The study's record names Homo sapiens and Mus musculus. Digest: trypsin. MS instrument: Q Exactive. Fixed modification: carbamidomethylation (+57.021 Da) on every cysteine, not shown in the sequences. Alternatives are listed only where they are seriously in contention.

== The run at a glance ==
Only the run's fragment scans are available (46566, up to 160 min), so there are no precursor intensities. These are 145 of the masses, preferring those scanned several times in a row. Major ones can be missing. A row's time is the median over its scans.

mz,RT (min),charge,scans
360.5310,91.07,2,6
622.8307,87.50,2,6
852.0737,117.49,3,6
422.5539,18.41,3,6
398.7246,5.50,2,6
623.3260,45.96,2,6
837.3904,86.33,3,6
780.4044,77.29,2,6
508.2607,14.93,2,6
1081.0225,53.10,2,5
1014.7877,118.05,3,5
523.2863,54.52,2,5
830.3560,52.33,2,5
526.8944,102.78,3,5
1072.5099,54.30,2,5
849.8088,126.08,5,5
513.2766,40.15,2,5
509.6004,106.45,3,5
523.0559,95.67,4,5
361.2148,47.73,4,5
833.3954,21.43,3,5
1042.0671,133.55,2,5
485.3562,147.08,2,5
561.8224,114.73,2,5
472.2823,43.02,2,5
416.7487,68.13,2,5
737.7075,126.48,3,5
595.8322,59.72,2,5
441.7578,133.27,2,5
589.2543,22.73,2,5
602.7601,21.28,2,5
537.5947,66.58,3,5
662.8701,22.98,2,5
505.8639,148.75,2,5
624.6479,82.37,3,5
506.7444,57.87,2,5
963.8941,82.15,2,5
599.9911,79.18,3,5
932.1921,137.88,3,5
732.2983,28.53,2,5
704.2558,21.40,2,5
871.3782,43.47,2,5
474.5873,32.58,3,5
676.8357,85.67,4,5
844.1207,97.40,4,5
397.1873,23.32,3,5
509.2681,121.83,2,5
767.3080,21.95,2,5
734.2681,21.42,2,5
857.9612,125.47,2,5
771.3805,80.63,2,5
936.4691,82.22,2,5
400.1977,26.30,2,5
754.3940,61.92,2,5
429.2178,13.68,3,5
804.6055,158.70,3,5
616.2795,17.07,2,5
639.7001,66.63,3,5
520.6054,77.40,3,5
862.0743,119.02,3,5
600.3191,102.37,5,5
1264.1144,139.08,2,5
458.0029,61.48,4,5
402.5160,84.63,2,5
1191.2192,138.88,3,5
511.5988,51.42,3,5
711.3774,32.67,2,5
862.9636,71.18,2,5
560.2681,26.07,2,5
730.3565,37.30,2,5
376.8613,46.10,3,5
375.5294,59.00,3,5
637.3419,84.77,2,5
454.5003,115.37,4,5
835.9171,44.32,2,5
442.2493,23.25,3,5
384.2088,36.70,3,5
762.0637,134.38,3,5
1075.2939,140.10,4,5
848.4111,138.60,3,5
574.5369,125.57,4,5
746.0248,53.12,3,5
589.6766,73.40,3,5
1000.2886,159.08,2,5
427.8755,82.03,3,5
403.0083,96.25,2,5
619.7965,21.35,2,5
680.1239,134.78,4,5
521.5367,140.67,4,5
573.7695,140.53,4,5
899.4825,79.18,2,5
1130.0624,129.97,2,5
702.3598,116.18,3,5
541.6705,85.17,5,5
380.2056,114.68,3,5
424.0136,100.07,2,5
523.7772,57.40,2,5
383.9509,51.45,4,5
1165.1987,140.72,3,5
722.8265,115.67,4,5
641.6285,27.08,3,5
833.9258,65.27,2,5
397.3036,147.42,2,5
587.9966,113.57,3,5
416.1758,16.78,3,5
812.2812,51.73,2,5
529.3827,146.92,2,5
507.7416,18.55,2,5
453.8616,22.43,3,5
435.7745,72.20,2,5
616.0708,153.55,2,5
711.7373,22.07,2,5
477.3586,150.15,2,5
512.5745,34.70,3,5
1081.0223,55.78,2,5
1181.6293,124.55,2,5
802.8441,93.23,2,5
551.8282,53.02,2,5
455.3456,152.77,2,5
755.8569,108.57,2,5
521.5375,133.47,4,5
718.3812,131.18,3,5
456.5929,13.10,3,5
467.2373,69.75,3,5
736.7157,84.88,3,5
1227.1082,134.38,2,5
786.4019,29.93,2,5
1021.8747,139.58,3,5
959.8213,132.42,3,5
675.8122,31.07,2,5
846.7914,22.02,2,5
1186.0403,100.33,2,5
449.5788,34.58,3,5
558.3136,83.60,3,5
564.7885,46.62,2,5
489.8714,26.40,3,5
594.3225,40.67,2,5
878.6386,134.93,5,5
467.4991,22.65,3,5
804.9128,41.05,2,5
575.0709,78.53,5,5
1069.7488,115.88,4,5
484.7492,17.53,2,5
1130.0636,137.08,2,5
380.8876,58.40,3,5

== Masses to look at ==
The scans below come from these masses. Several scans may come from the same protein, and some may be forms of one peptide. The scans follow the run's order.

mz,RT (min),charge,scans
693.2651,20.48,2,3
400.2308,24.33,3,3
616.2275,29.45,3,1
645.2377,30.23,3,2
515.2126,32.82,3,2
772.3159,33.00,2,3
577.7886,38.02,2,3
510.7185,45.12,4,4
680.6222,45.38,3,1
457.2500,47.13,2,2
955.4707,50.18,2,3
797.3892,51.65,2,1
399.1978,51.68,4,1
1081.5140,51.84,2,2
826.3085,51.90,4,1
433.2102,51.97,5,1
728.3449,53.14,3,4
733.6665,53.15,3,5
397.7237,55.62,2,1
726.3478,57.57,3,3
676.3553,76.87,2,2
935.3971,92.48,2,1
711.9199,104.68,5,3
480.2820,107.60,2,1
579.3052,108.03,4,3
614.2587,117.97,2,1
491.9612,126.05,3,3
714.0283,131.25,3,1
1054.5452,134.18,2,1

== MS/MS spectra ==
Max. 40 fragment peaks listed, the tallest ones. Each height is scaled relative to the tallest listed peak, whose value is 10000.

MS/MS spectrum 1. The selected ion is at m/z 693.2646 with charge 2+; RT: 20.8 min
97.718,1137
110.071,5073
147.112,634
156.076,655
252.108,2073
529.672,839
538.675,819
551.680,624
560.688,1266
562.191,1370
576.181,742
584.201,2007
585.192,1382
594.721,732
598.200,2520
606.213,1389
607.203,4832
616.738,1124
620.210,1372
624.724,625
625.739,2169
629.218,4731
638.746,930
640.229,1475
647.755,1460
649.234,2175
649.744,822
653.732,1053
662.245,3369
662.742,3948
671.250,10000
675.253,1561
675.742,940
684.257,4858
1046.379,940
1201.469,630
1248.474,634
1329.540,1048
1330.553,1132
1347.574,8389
Candidates: {"HNSYTCEATHK, carrying a calcium ion in place of two protons (+37.947 Da) at an undetermined site": "about even, 40%", "another sequence or form": "about even, 60%"}
Source protein: IgE L chain kappa (A0A0D5ZY64, Mus musculus), if the peptide is right
Peak labels:
110.071: imm(H)
147.112: y1
252.108: b2
551.680: b9++
606.213: y5-NH3
620.210: b10++
684.257: prec-H2O++

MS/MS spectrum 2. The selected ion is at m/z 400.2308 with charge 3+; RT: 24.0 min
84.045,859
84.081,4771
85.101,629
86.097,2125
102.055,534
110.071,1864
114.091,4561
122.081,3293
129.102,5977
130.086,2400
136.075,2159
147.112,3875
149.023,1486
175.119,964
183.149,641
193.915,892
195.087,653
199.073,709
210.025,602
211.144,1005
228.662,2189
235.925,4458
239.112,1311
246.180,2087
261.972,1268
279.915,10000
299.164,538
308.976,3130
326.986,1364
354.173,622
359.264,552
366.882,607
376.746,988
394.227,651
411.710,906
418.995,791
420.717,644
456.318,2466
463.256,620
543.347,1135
Candidates: {"THKTSTSPIVK": "almost certain, 99%"}
Source protein: IgE L chain kappa (A0A0D5ZY64, Mus musculus)
Peak labels:
84.081: imm(K-NH3)
86.097: imm(L/I)
110.071: imm(H)
129.102: y1-H2O
130.086: y1-NH3
147.112: y1
228.662: y4++
239.112: b2
246.180: y2
359.264: y3
394.227: prec-H2O+++
411.710: b8-H2O++
420.717: b8++
456.318: y4
543.347: y5

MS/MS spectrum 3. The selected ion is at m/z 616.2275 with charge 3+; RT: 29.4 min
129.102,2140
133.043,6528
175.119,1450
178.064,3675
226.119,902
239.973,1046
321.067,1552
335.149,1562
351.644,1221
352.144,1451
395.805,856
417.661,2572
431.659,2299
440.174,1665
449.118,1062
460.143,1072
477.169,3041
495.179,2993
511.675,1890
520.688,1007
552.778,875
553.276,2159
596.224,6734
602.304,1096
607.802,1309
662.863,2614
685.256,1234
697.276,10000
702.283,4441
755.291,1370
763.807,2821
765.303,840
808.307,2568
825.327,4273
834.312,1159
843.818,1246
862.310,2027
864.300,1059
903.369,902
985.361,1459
Candidates: {"CCRPQCCQTTCCR": "almost certain, 99%"}
Source protein: Keratin-associated protein 4-4 (KRTAP4-4, Q9BYR3, Homo sapiens) (or a close relative), a common contaminant
Peak labels:
133.043: a1
175.119: y1
226.119: int(PQ)
321.067: b2
335.149: y2
351.644: b5++
431.659: b6++
460.143: b3-NH3
477.169: b3
495.179: y3
511.675: b7++
596.224: y4
685.256: b5-NH3
697.276: y5
702.283: b5
755.291: y11-NH3++
763.807: y11++
808.307: y6-NH3
825.327: y6
834.312: a6
843.818: y12++
862.310: b6
985.361: y7

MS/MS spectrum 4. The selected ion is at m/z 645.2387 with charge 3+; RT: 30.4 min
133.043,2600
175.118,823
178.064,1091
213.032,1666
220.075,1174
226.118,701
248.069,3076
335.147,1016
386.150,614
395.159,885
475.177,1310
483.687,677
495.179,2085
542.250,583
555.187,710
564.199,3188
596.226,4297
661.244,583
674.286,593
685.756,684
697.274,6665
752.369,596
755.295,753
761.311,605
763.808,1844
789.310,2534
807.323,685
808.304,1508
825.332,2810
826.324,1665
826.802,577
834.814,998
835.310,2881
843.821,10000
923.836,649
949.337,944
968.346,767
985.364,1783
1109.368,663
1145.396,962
Against scan 3, this peptide measures about 87.03 Da heavier. The peaks in common include that scan's y2, y3, y4, y5, y6, y7, y11++ and y12++. Moved by the same mass, divided by the ion's charge: scan 3's b3 to 564.199 (b4 here), b5 to 789.310 (b6 here), b5++ to 395.159 (b6++ here), b6 to 949.337 (b7 here), b6++ to 475.177 (b7++ here).
Candidates: {"SCCRPQCCQTTCCR": "almost certain, 99%"}
Source protein: Keratin-associated protein 4-4 (KRTAP4-4, Q9BYR3, Homo sapiens) (or a close relative), a common contaminant
Peak labels:
133.043: imm(C(cam))
175.118: y1
220.075: a2
226.118: int(PQ)
248.069: b2
335.147: y2
386.150: b6-H2O++
395.159: b6++
475.177: b7++
495.179: y3
542.250: int(CRPQ)
555.187: b8++
564.199: b4
596.226: y4
685.756: y10++
697.274: y5
755.295: y11-NH3++
761.311: a6
763.808: y11++
789.310: b6
807.323: y6-H2O
808.304: y6-NH3
825.332: y6
834.814: y12-H2O++
835.310: y12-NH3++
843.821: y12++
923.836: y13++
949.337: b7
968.346: y7-NH3
985.364: y7
1109.368: b8
1145.396: y8

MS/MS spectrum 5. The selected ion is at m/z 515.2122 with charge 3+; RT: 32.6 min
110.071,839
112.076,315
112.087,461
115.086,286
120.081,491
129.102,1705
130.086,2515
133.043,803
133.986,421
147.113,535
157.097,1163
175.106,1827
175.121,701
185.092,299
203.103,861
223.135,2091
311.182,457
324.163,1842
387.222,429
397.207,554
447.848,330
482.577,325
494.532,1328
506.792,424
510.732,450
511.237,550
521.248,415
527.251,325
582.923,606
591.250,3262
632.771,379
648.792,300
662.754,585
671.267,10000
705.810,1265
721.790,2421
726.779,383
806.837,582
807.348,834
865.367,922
Candidates: {"TTCCRPSCCVSR": "almost certain, 99%"}
Source protein: Keratin-associated protein 4-4 (KRTAP4-4, Q9BYR3, Homo sapiens) (or a close relative), a common contaminant
Peak labels:
112.087: imm(R-NH3)
133.043: imm(C(cam))
175.106: a2
175.121: y1
185.092: b2-H2O
203.103: b2
447.848: y10+++
511.237: y8++
521.248: y4
591.250: y9++
662.754: y10-NH3++
671.267: y10++
721.790: y11++
865.367: y7

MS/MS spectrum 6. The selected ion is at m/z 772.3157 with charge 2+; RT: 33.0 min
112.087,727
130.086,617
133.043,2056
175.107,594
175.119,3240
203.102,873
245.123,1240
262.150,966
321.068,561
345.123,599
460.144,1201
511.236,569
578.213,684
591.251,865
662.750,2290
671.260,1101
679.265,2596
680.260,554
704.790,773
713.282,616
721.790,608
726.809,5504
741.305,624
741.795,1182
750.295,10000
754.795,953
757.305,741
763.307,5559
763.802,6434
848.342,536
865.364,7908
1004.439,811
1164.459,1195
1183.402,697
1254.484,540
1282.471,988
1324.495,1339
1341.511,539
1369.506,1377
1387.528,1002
The same neutral mass as scan 5, in a different charge state and at about the same time. The peaks in common include scan 5's b2, y1, y7, y8++, y9++, y10++ and y11++.
Candidates: {"TTCCRPSCCVSR": "almost certain, 99%"}
Source protein: Keratin-associated protein 4-4 (KRTAP4-4, Q9BYR3, Homo sapiens) (or a close relative), a common contaminant
Peak labels:
112.087: imm(R-NH3)
133.043: imm(C(cam))
175.107: a2
175.119: y1
203.102: b2
245.123: y2-NH3
262.150: y2
321.068: int(CC)
345.123: b3-H2O
511.236: y8++
578.213: int(TCCR)
591.251: y9++
662.750: y10-NH3++
671.260: y10++
679.265: b5
713.282: y11-NH3++
721.790: y11++
750.295: y6-H2O
763.307: prec-H2O++
763.802: prec-NH3++
848.342: y7-NH3
865.364: y7
1004.439: y8-NH3
1164.459: y9-NH3
1183.402: b9
1254.484: a10
1282.471: b10
1324.495: y10-NH3
1341.511: y10
1369.506: b11

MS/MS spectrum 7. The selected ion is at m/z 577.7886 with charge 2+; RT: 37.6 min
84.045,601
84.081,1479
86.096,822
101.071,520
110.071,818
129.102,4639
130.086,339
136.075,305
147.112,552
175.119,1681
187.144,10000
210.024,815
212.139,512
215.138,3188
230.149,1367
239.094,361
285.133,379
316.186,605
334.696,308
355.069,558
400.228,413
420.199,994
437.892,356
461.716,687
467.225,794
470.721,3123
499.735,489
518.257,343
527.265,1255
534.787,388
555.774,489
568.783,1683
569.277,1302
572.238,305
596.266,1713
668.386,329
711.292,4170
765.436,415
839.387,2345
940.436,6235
Candidates: {"TLTKDEYER": "almost certain, 99%"}
Source protein: IgE L chain kappa (A0A0D5ZY64, Mus musculus)
Peak labels:
84.045: imm(E-H2O)
84.081: imm(K-NH3)
86.096: imm(L/I)
136.075: imm(Y)
175.119: y1
187.144: a2
212.139: int(TK-H2O)
215.138: b2
230.149: int(TK)
316.186: b3
420.199: y6++
461.716: y7-H2O++
467.225: y3
470.721: y7++
518.257: y8-H2O++
527.265: y8++
568.783: prec-H2O++
569.277: prec-NH3++
596.266: y4
711.292: y5
839.387: y6
940.436: y7

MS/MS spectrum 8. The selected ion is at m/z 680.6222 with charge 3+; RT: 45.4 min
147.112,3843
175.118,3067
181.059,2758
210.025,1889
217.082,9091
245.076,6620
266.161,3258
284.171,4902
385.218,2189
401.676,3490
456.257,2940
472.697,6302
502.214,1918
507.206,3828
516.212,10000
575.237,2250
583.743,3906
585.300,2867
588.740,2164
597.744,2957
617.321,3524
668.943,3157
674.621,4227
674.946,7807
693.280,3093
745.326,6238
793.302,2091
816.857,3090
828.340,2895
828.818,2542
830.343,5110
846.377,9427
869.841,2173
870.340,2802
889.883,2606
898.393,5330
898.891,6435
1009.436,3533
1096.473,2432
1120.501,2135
Candidates: {"DEYERHNSYTCEATHK": "almost certain, 99%"}
Source protein: IgE L chain kappa (A0A0D5ZY64, Mus musculus)
Peak labels:
147.112: y1
217.082: a2
245.076: b2
266.161: y2-H2O
284.171: y2
385.218: y3
456.257: y4
472.697: b7++
507.206: b8-H2O++
516.212: b8++
585.300: y5
588.740: b9-H2O++
597.744: b9++
674.621: prec-H2O+++
674.946: prec-NH3+++
693.280: b5
745.326: y6
816.857: y13++
830.343: b6
846.377: y7
869.841: b14-H2O++
870.340: b14-NH3++
889.883: y14-NH3++
898.393: y14++
898.891: y14++ 13C
1009.436: y8
1096.473: y9

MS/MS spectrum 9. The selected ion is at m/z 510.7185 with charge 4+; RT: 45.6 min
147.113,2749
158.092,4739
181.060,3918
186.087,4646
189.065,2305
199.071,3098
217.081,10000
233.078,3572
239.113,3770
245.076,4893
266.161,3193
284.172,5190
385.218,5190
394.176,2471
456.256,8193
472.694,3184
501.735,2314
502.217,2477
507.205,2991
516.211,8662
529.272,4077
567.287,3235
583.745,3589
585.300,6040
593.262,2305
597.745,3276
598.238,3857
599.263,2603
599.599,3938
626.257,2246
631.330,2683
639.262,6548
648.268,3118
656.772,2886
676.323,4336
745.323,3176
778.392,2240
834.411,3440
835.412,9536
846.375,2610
Same neutral mass as scan 8, at another charge and at about the same time. Shared peaks include scan 8's b9++, y1, y2, y3, y4, y5, y6 and y7.
Candidates: {"DEYERHNSYTCEATHK": "almost certain, 99%"}
Source protein: IgE L chain kappa (A0A0D5ZY64, Mus musculus)
Peak labels:
147.113: y1
217.081: a2
239.113: int(TH)
245.076: b2
266.161: y2-H2O
284.172: y2
385.218: y3
456.256: y4
472.694: b7++
507.205: b8-H2O++
516.211: b8++
567.287: y5-H2O
585.300: y5
597.745: b9++
599.263: y14+++
599.599: y14+++ 13C
639.262: b10-H2O++
648.268: b10++
745.323: y6
846.375: y7

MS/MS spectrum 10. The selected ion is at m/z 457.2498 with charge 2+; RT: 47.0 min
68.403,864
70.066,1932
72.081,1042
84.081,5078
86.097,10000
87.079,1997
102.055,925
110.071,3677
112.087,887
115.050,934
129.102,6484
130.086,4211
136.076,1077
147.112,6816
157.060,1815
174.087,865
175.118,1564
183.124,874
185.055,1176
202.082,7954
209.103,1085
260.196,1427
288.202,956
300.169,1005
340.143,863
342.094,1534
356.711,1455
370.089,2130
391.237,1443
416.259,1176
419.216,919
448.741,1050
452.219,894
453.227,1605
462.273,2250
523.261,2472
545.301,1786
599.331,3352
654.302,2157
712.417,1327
Candidates: {"SNLHAMIK": "almost certain, 99%"}
Source protein: Pre-mRNA-processing factor 40 homolog A (PRPF40A, O75400, Homo sapiens)
Peak labels:
84.081: imm(K-NH3)
86.097: imm(L/I)
110.071: imm(H)
129.102: y1-H2O
130.086: y1-NH3
147.112: y1
174.087: a2
185.055: b2-NH3
202.082: b2
209.103: int(HA)
260.196: y2
300.169: y5++
340.143: int(HAM)
356.711: y6++
391.237: y3
452.219: b4
453.227: int(LHAM)
462.273: y4
523.261: b5
599.331: y5
654.302: b6
712.417: y6

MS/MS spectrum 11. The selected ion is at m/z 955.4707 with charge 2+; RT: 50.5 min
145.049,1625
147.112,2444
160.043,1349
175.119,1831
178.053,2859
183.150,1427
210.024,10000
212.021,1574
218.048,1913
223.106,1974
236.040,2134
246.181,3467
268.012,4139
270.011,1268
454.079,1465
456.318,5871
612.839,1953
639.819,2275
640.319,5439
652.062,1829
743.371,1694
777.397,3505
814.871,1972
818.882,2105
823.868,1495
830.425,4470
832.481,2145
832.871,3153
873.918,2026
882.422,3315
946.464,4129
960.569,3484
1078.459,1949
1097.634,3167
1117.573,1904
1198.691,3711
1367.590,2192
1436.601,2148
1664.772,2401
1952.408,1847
Compared with scan 2, the neutral mass is about 711.26 Da heavier. Shared peaks include scan 2's y1, y2 and y4.
Candidates: {"SYTCEATHKTSTSPIVK": "almost certain, 99%"}
Source protein: IgE L chain kappa (A0A0D5ZY64, Mus musculus)
Peak labels:
147.112: y1
223.106: a2
246.181: y2
456.318: y4
823.868: b15-H2O++
830.425: y15++
832.481: y8
832.871: b15++
873.918: b16-NH3++
882.422: b16++
946.464: prec-H2O++
960.569: y9
1078.459: b9
1097.634: y10
1198.691: y11
1367.590: b12
1436.601: b13-H2O
1664.772: b15

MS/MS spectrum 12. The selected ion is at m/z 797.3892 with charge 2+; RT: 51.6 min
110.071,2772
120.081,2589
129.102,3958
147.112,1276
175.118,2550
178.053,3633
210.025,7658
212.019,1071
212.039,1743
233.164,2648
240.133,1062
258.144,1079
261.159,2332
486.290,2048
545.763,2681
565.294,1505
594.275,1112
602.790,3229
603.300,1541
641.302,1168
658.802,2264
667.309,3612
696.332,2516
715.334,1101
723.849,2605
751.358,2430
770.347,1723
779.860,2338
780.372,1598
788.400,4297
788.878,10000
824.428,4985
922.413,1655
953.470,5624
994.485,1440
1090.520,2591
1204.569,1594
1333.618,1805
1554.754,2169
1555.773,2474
Candidates: {"FLENHEKMTSTTR": "almost certain, 99%"}
Source protein: Pre-mRNA-processing factor 40 homolog A (PRPF40A, O75400, Homo sapiens)
Peak labels:
110.071: imm(H)
120.081: imm(F)
175.118: y1
233.164: a2
240.133: int(EK-H2O)
258.144: int(EK)
261.159: b2
545.763: y9++
565.294: y5
594.275: y10-NH3++
602.790: y10++
641.302: b5
658.802: y11-NH3++
667.309: y11++
696.332: y6
715.334: y12-NH3++
723.849: y12++
770.347: b6
788.878: prec-NH3++
824.428: y7
953.470: y8
1090.520: y9
1204.569: y10
1333.618: y11

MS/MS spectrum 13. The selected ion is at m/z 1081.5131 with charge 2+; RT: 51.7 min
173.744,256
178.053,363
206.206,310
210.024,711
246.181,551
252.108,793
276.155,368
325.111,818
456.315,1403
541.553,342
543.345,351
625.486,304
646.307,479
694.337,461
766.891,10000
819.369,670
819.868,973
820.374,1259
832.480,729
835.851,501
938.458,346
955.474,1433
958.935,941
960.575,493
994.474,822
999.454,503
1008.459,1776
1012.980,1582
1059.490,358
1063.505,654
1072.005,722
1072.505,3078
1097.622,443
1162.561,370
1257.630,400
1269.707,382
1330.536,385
Relative to scan 11, the neutral mass is about 252.08 Da heavier. Recurring here: scan 11's y2, y4, y8, y9 and y10. Moved by the same mass, divided by the ion's charge: scan 11's b9 to 1330.536 (b11 here), b16++ to 1008.459 (b18++ here).
Candidates: {"HN(deam)SYTCEATHKTSTSPIVK": "about even, 55%", "another sequence or form": "about even, 45%"}
Source protein: IgE L chain kappa (A0A0D5ZY64, Mus musculus), if the peptide is right
Peak labels:
246.181: y2
456.315: y4
543.345: y5
832.480: y8
955.474: y17++
958.935: b17++
960.575: y9
999.454: b18-H2O++
1008.459: b18++
1012.980: y18++
1072.505: prec-H2O++
1097.622: y10
1269.707: y12
1330.536: b11

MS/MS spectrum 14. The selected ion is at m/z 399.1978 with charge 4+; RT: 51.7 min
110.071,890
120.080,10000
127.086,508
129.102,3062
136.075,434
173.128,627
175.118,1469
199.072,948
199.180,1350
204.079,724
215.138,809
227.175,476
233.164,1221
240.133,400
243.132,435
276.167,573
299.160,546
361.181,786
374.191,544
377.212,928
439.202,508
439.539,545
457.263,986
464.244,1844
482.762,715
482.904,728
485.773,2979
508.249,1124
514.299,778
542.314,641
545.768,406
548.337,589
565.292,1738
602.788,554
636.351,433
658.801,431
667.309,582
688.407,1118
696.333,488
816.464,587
The same neutral mass as scan 12, in a different charge state and at about the same time. The peaks in common include that scan's y1, y5, y6, y9++, y10++ and y11++.
Candidates: {"FLENHEKMTSTTR": "almost certain, 99%"}
Source protein: Pre-mRNA-processing factor 40 homolog A (PRPF40A, O75400, Homo sapiens)
Peak labels:
110.071: imm(H)
120.080: imm(F)
175.118: y1
215.138: int(LE-CO)
233.164: a2
243.132: int(LE)
276.167: y2
377.212: y3
464.244: y4
482.904: y12+++
545.768: y9++
565.292: y5
602.788: y10++
658.801: y11-NH3++
667.309: y11++
696.333: y6

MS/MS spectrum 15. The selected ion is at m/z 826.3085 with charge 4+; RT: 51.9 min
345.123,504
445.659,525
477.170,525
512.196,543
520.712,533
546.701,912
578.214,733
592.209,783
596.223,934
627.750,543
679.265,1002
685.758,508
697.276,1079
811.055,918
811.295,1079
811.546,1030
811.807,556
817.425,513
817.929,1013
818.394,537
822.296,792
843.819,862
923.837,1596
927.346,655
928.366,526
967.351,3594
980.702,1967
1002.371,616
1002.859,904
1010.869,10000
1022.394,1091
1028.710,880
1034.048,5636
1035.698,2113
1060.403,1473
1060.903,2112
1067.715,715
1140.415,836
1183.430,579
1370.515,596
Relative to scan 4, the neutral mass is about 1368.51 Da heavier. Shared peaks include scan 4's y4, y5, y10++, y12++ and y13++.
Candidates: {"TTCCRPSCCVSSCCRPQCCQTTCCR": "almost certain, 99%"}
Source protein: Keratin-associated protein 4-4 (KRTAP4-4, Q9BYR3, Homo sapiens) (or a close relative), a common contaminant
Peak labels:
345.123: b3-H2O
477.170: y3-H2O
512.196: b8++
578.214: y4-H2O
592.209: b9++
596.223: y4
679.265: b5
685.758: y10++
697.276: y5
843.819: y12++
923.837: y13++
927.346: y21+++
967.351: y14++
980.702: y22+++
1002.371: y15-NH3++
1010.869: y15++
1034.048: y23+++
1060.403: y16++
1060.903: y16++ 13C
1067.715: y24+++
1140.415: y17++
1183.430: b9
1370.515: y10

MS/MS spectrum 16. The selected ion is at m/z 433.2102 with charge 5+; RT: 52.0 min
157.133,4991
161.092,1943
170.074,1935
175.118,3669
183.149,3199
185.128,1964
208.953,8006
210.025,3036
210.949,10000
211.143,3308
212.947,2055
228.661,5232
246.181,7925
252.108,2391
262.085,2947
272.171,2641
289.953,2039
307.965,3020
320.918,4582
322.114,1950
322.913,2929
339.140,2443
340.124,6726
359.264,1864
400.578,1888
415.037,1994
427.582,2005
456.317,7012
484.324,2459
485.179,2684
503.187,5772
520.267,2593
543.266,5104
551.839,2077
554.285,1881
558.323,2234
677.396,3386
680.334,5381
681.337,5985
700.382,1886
Against scan 2, this peptide measures about 963.34 Da heavier. Recurring here: that scan's y2, y3, y4 and y4++.
Candidates: {"HN(deam)SYTCEATHKTSTSPIVK": "more likely than not, 65%", "another sequence or form": "less likely, 35%"}
Source protein: IgE L chain kappa (A0A0D5ZY64, Mus musculus), if the peptide is right
Peak labels:
228.661: y4++
246.181: y2
322.114: b3-H2O
340.124: b3
359.264: y3
456.317: y4
485.179: b4-H2O
503.187: b4
520.267: y14+++

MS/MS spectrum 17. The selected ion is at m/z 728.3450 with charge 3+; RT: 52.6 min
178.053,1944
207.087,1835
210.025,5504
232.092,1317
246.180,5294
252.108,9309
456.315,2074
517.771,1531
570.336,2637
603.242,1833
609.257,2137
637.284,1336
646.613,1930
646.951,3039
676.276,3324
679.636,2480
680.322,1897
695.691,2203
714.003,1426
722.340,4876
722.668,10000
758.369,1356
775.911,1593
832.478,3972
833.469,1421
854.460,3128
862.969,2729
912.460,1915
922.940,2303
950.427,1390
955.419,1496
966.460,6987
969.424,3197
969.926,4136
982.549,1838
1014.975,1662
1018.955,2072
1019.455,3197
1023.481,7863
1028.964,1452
Candidates: {"HNSYTCEATHKTSTSPIVK, carrying a sodium ion in place of a proton (+21.982 Da) at an undetermined site": "about even, 40%", "another sequence or form": "about even, 60%"}
Source protein: IgE L chain kappa (A0A0D5ZY64, Mus musculus), if the peptide is right
Peak labels:
246.180: y2
252.108: b2
456.315: y4
603.242: b5
676.276: b11++
722.340: prec-H2O+++
722.668: prec-NH3+++
832.478: y8
922.940: y16++
966.460: y17++
969.424: b17++
969.926: b17++ 13C
1014.975: y18-NH3++
1018.955: b18++
1019.455: b18++ 13C
1023.481: y18++

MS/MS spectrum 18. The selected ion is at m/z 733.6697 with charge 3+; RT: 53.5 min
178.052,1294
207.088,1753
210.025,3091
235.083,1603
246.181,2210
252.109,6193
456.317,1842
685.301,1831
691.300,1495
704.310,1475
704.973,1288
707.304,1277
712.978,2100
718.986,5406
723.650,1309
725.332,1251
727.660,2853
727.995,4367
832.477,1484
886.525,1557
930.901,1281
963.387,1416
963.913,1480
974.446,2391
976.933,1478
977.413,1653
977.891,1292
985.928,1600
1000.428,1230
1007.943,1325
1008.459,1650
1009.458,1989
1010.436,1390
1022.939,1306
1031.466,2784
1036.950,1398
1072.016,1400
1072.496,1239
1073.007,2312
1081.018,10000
Candidates: {"HNSYTCEATHKTSTSPIVK and a potassium ion in place of a proton (+37.956 Da), position not fixed by the fragments": "about even, 40%", "another sequence or form": "about even, 60%"}
Source protein: IgE L chain kappa (A0A0D5ZY64, Mus musculus), if the peptide is right
Peak labels:
235.083: b2-NH3
246.181: y2
252.109: b2
456.317: y4
727.660: prec-H2O+++
727.995: prec-NH3+++
832.477: y8
974.446: y17++
977.413: b17++
1031.466: y18++

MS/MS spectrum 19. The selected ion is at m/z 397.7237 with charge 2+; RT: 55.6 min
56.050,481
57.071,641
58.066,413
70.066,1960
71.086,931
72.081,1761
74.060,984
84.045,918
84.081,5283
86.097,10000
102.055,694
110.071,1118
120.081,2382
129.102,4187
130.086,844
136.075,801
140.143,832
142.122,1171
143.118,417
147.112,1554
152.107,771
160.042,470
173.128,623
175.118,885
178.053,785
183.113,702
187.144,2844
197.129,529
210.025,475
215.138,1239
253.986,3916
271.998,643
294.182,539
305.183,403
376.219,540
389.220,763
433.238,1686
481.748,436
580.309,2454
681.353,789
Candidates: {"LTFGAGTK": "almost certain, 99%"}
Source protein: IgE L chain kappa (A0A0D5ZY64, Mus musculus) (or a close relative)
Peak labels:
74.060: imm(T)
84.081: imm(K-NH3)
86.097: imm(L/I)
120.081: imm(F)
129.102: y1-H2O
130.086: y1-NH3
147.112: y1
187.144: a2
197.129: b2-H2O
215.138: b2
305.183: y3
376.219: y4
433.238: y5
580.309: y6
681.353: y7

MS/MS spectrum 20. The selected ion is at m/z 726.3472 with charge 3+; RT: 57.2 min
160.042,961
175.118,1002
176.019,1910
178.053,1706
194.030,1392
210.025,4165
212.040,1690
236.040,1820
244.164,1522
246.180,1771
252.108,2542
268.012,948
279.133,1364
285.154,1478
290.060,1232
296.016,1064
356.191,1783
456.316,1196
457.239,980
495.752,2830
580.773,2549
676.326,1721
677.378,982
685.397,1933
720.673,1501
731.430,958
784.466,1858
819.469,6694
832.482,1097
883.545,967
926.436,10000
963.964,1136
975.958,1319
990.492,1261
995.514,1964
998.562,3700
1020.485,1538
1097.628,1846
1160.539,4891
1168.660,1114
Candidates: not identified

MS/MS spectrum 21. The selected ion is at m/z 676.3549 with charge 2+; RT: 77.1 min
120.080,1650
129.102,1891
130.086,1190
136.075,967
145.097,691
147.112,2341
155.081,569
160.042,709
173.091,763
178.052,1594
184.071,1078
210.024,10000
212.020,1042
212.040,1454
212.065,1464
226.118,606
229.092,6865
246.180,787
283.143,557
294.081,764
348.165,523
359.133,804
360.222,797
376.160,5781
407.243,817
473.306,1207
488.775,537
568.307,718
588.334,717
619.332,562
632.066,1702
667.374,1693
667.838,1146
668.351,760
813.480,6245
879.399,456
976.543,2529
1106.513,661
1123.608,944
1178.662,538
Candidates: {"NNFYPKDINVK": "almost certain, 99%"}
Source protein: IgE L chain kappa (A0A0D5ZY64, Mus musculus)
Peak labels:
120.080: imm(F)
129.102: y1-H2O
130.086: y1-NH3
136.075: imm(Y)
147.112: y1
212.065: b2-NH3
229.092: b2
246.180: y2
348.165: a3
359.133: b3-NH3
360.222: y3
376.160: b3
407.243: y7++
473.306: y4
488.775: y8++
568.307: int(PKDIN)
588.334: y5
619.332: y10++
667.374: int(PKDINV)
667.838: prec-NH3++
813.480: y7
879.399: b7
976.543: y8
1106.513: b9
1123.608: y9

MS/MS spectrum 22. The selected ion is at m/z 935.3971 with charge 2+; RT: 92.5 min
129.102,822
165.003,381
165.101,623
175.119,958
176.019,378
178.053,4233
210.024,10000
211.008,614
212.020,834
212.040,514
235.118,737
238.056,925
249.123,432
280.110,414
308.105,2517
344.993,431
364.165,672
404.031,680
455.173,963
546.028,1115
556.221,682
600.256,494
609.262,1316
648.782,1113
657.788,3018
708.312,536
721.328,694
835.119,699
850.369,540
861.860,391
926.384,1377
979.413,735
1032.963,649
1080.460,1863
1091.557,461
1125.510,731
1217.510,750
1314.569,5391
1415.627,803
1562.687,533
Candidates: {"FCFTPHTEEGCLSER": "almost certain, 99%"}
Source protein: Fatty acid synthase (FASN, P49327, Homo sapiens)
Peak labels:
175.119: y1
235.118: int(PH)
249.123: int(FT)
280.110: a2
308.105: b2
455.173: b3
556.221: b4
600.256: y10-H2O++
609.262: y10++
648.782: y11-H2O++
657.788: y11++
708.312: y12++
721.328: y6
850.369: y7
861.860: y14++
926.384: prec-H2O++
979.413: y8
1080.460: y9
1217.510: y10
1314.569: y11
1415.627: y12
1562.687: y13

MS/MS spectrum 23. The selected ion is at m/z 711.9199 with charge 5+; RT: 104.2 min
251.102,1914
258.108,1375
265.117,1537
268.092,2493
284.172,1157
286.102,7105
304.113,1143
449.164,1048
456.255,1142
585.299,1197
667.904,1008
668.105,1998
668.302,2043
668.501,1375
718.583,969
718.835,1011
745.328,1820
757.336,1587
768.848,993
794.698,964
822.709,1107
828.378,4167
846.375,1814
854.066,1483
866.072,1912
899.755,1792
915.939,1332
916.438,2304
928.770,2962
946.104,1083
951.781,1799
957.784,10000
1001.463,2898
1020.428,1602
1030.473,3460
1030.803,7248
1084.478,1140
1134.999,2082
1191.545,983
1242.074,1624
Against scan 9, the neutral mass is about 1515.72 Da heavier. The peaks in common include scan 9's y2, y4, y5, y6 and y7.
Candidates: {"DSTYSMSSTLTLTKDEYERHNSYTCEATHK": "almost certain, 99%"}
Source protein: IgE L chain kappa (A0A0D5ZY64, Mus musculus)
Peak labels:
251.102: int(YS)
265.117: int(TY)
284.172: y2
286.102: b3-H2O
304.113: b3
449.164: b4-H2O
456.255: y4
585.299: y5
745.328: y6
794.698: y19+++
828.378: y20+++
846.375: y7
866.072: y21+++
899.755: y22+++
928.770: y23+++
957.784: y24+++
1001.463: y25+++
1020.428: y16++
1030.473: y26+++
1030.803: y26+++ 13C
1084.478: y17++
1134.999: y18++
1191.545: y19++
1242.074: y20++

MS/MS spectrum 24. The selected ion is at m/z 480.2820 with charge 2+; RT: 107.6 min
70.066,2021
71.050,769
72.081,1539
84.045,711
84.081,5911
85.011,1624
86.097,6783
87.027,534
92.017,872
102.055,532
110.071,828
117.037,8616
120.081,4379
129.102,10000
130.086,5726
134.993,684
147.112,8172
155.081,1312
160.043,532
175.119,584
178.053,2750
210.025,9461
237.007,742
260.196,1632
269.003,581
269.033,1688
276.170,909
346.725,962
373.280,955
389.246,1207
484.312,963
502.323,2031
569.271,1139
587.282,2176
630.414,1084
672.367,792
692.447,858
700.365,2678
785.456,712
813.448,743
Candidates: {"(pyro)-QAFKELLK": "almost certain, 99%"}
Source protein: Pre-mRNA-processing factor 40 homolog A (PRPF40A, O75400, Homo sapiens)
Peak labels:
84.045: a1
84.081: imm(K-NH3)
86.097: imm(L/I)
102.055: imm(E)
120.081: imm(F)
129.102: y1-H2O
130.086: y1-NH3
147.112: y1
155.081: a2
260.196: y2
276.170: int(FK)
373.280: y3
389.246: y6++
484.312: y4-H2O
502.323: y4
569.271: b5-H2O
587.282: b5
630.414: y5
672.367: a6
700.365: b6
785.456: a7
813.448: b7

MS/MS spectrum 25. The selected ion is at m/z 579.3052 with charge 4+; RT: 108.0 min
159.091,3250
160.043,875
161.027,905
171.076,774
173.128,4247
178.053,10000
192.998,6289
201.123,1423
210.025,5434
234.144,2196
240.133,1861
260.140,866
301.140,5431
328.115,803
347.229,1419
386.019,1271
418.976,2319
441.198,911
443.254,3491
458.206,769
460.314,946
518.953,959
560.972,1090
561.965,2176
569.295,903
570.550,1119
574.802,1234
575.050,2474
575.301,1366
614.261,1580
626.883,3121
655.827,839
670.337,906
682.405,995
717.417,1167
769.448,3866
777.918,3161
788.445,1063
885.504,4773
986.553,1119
Candidates: {"QSTWEKPDDLKTPAEQLLSK": "highly likely, 90%"}
Source protein: Pre-mRNA-processing factor 40 homolog A (PRPF40A, O75400, Homo sapiens)
Peak labels:
159.091: imm(W)
234.144: y2
328.115: int(PDD)
347.229: y3
441.198: int(PDDL)
443.254: y8++
460.314: y4
518.953: y14+++
569.295: int(PDDLK)
574.802: prec-H2O++++
575.050: prec-NH3++++
575.301: prec-NH3++++ 13C
614.261: b5-H2O
655.827: b11-H2O++
670.337: int(PDDLKT)
717.417: y6
777.918: y14++
788.445: y7
885.504: y8
986.553: y9

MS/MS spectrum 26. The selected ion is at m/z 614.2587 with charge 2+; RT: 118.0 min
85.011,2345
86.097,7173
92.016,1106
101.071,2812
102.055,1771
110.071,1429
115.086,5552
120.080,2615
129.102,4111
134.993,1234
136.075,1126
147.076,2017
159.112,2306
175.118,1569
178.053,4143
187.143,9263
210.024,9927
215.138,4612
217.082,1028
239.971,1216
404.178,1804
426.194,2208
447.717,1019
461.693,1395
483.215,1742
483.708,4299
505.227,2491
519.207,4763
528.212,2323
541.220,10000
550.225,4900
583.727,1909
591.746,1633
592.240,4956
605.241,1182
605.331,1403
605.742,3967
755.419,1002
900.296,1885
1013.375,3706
Candidates: unassigned

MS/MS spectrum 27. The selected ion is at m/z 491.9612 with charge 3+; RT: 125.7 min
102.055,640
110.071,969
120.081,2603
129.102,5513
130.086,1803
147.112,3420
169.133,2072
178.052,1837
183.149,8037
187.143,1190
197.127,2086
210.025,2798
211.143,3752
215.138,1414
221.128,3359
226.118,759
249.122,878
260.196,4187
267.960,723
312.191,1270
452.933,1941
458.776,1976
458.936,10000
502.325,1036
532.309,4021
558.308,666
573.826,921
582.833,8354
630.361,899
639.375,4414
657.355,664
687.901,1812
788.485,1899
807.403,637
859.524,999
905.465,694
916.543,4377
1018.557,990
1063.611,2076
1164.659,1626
Candidates: {"VPLTFGAGTKLELK": "almost certain, 99%"}
Source protein: IgE L chain kappa (A0A0D5ZY64, Mus musculus)
Peak labels:
102.055: imm(E)
120.081: imm(F)
129.102: y1-H2O
130.086: y1-NH3
147.112: y1
169.133: a2
183.149: int(PL-CO)
187.143: int(LT-CO)
197.127: b2
211.143: int(PL)
215.138: int(LT)
221.128: int(TF-CO)
249.122: int(TF)
260.196: y2
312.191: int(PLT)
458.776: y9++
458.936: y13+++
502.325: y4
532.309: y10++
573.826: y11-H2O++
582.833: y11++
639.375: y12++
687.901: y13++
788.485: y7
859.524: y8
916.543: y9
1063.611: y10
1164.659: y11

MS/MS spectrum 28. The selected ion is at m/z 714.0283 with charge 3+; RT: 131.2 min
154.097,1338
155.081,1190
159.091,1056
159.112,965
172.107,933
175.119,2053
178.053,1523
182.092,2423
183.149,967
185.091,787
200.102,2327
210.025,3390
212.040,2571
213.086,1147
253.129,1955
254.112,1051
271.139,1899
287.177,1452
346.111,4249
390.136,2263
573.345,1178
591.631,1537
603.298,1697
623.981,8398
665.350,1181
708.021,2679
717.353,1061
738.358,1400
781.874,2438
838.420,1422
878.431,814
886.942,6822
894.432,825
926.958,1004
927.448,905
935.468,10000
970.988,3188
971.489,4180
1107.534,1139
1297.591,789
Candidates: {"QAAPPIELDAVW(diox)EDIRER": "more likely than not, 70%", "another sequence or form": "less likely, 30%"}
Source protein: Pre-mRNA-processing factor 40 homolog A (PRPF40A, O75400, Homo sapiens), if the peptide is right
Peak labels:
159.091: imm(W)
172.107: a2
175.119: y1
182.092: b2-H2O
200.102: b2
253.129: b3-H2O
254.112: b3-NH3
271.139: b3
287.177: y4++
573.345: y4
603.298: y9++
623.981: y15+++
665.350: int(PPIELD)
708.021: prec-H2O+++
717.353: y11++
781.874: y12++
838.420: y13++
878.431: y14-NH3++
886.942: y14++
926.958: y15-NH3++
970.988: y16++
971.489: y16++ 13C

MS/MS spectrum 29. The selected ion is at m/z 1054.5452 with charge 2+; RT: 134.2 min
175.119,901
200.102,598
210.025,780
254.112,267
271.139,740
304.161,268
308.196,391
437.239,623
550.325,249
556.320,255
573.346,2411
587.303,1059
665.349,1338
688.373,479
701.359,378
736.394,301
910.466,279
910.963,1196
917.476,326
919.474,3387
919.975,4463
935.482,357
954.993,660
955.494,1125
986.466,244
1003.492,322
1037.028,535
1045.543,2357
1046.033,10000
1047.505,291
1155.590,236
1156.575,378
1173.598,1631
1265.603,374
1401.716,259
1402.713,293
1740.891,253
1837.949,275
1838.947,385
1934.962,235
Candidates: {"QAAPPIELDAVWEDIRER": "almost certain, 99%"}
Source protein: Pre-mRNA-processing factor 40 homolog A (PRPF40A, O75400, Homo sapiens)
Peak labels:
175.119: y1
200.102: b2
254.112: b3-NH3
271.139: b3
304.161: y2
308.196: int(PPI)
437.239: int(PPIE)
550.325: int(PPIEL)
556.320: y4-NH3
573.346: y4
587.303: y9++
665.349: int(PPIELD)
688.373: y5
701.359: y11++
910.466: y15-H2O++
910.963: y15-NH3++
917.476: b9-H2O
919.474: y15++
919.975: y15++ 13C
935.482: b9
954.993: y16++
955.494: y16++ 13C
986.466: y7-NH3
1003.492: y7
1045.543: prec-H2O++
1046.033: prec-NH3++
1155.590: y9-H2O
1156.575: y9-NH3
1173.598: y9
1401.716: y11
1402.713: y11 13C
1740.891: y14
1837.949: y15
1838.947: y15 13C

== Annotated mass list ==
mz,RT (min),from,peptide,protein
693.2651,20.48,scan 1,"HNSYTCEATHK plus a calcium ion in place of two protons (+37.947 Da), site not determined (only a guess)","IgE L chain kappa (A0A0D5ZY64), if the peptide is right"
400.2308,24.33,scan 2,THKTSTSPIVK,IgE L chain kappa (A0A0D5ZY64)
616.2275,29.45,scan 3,CCRPQCCQTTCCR,"KRTAP4-4 of Homo sapiens (or a close relative), a contaminant"
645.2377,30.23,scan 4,SCCRPQCCQTTCCR,"KRTAP4-4 of Homo sapiens (or a close relative), a contaminant"
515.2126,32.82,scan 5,TTCCRPSCCVSR,"KRTAP4-4 of Homo sapiens (or a close relative), a contaminant"
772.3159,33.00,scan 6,TTCCRPSCCVSR,"KRTAP4-4 of Homo sapiens (or a close relative), a contaminant"
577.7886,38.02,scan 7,TLTKDEYER,IgE L chain kappa (A0A0D5ZY64)
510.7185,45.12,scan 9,DEYERHNSYTCEATHK,IgE L chain kappa (A0A0D5ZY64)
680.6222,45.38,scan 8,DEYERHNSYTCEATHK,IgE L chain kappa (A0A0D5ZY64)
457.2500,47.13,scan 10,SNLHAMIK,PRPF40A
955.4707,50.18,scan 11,SYTCEATHKTSTSPIVK,IgE L chain kappa (A0A0D5ZY64)
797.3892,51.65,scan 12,FLENHEKMTSTTR,PRPF40A
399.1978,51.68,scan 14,FLENHEKMTSTTR,PRPF40A
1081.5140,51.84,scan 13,HN(deam)SYTCEATHKTSTSPIVK (uncertain),"IgE L chain kappa (A0A0D5ZY64), if the peptide is right"
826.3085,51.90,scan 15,TTCCRPSCCVSSCCRPQCCQTTCCR,"KRTAP4-4 of Homo sapiens (or a close relative), a contaminant"
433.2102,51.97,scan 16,HN(deam)SYTCEATHKTSTSPIVK (uncertain),"IgE L chain kappa (A0A0D5ZY64), if the peptide is right"
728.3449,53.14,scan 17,"HNSYTCEATHKTSTSPIVK plus a sodium ion in place of a proton (+21.982 Da), site not determined (only a guess)","IgE L chain kappa (A0A0D5ZY64), if the peptide is right"
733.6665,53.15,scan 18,HNSYTCEATHKTSTSPIVK with a potassium ion in place of a proton (+37.956 Da); the site is not settled (only a guess),"IgE L chain kappa (A0A0D5ZY64), if the peptide is right"
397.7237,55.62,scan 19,LTFGAGTK,IgE L chain kappa (A0A0D5ZY64) (or a close relative)
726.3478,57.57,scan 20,not assigned,-
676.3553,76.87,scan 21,NNFYPKDINVK,IgE L chain kappa (A0A0D5ZY64)
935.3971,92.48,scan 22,FCFTPHTEEGCLSER,FASN
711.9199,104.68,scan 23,DSTYSMSSTLTLTKDEYERHNSYTCEATHK,IgE L chain kappa (A0A0D5ZY64)
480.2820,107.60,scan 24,(pyro)-QAFKELLK,PRPF40A
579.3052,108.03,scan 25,QSTWEKPDDLKTPAEQLLSK,PRPF40A
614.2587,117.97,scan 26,not assigned,-
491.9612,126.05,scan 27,VPLTFGAGTKLELK,IgE L chain kappa (A0A0D5ZY64)
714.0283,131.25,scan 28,QAAPPIELDAVW(diox)EDIRER (uncertain),"PRPF40A, if the peptide is right"
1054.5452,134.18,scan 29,QAAPPIELDAVWEDIRER,PRPF40A

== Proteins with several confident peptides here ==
- Scans 2, 7, 8, 9, 11, 19, 21, 23 and 27: 8 peptides of IgE L chain kappa (A0A0D5ZY64, Mus musculus). These scans cover residues 118-131, 161-171 and 194-231 of its 238 residues. 1 of the peptides could also come from a close relative. Scans 1, 13, 16, 17 and 18 may belong here too.
- Scans 3, 4, 5, 6 and 15: 4 peptides of Keratin-associated protein 4-4 (KRTAP4-4, Q9BYR3, Homo sapiens), a common contaminant. These scans cover residues 33-57 and 143-154 of its 166 residues.
- Scans 10, 12, 14, 24, 25 and 29: 5 peptides of Pre-mRNA-processing factor 40 homolog A (PRPF40A, O75400, Homo sapiens). These scans cover residues 165-184, 234-241, 398-405, 470-482 and 756-773 of its 957 residues. Scan 28 may belong here too.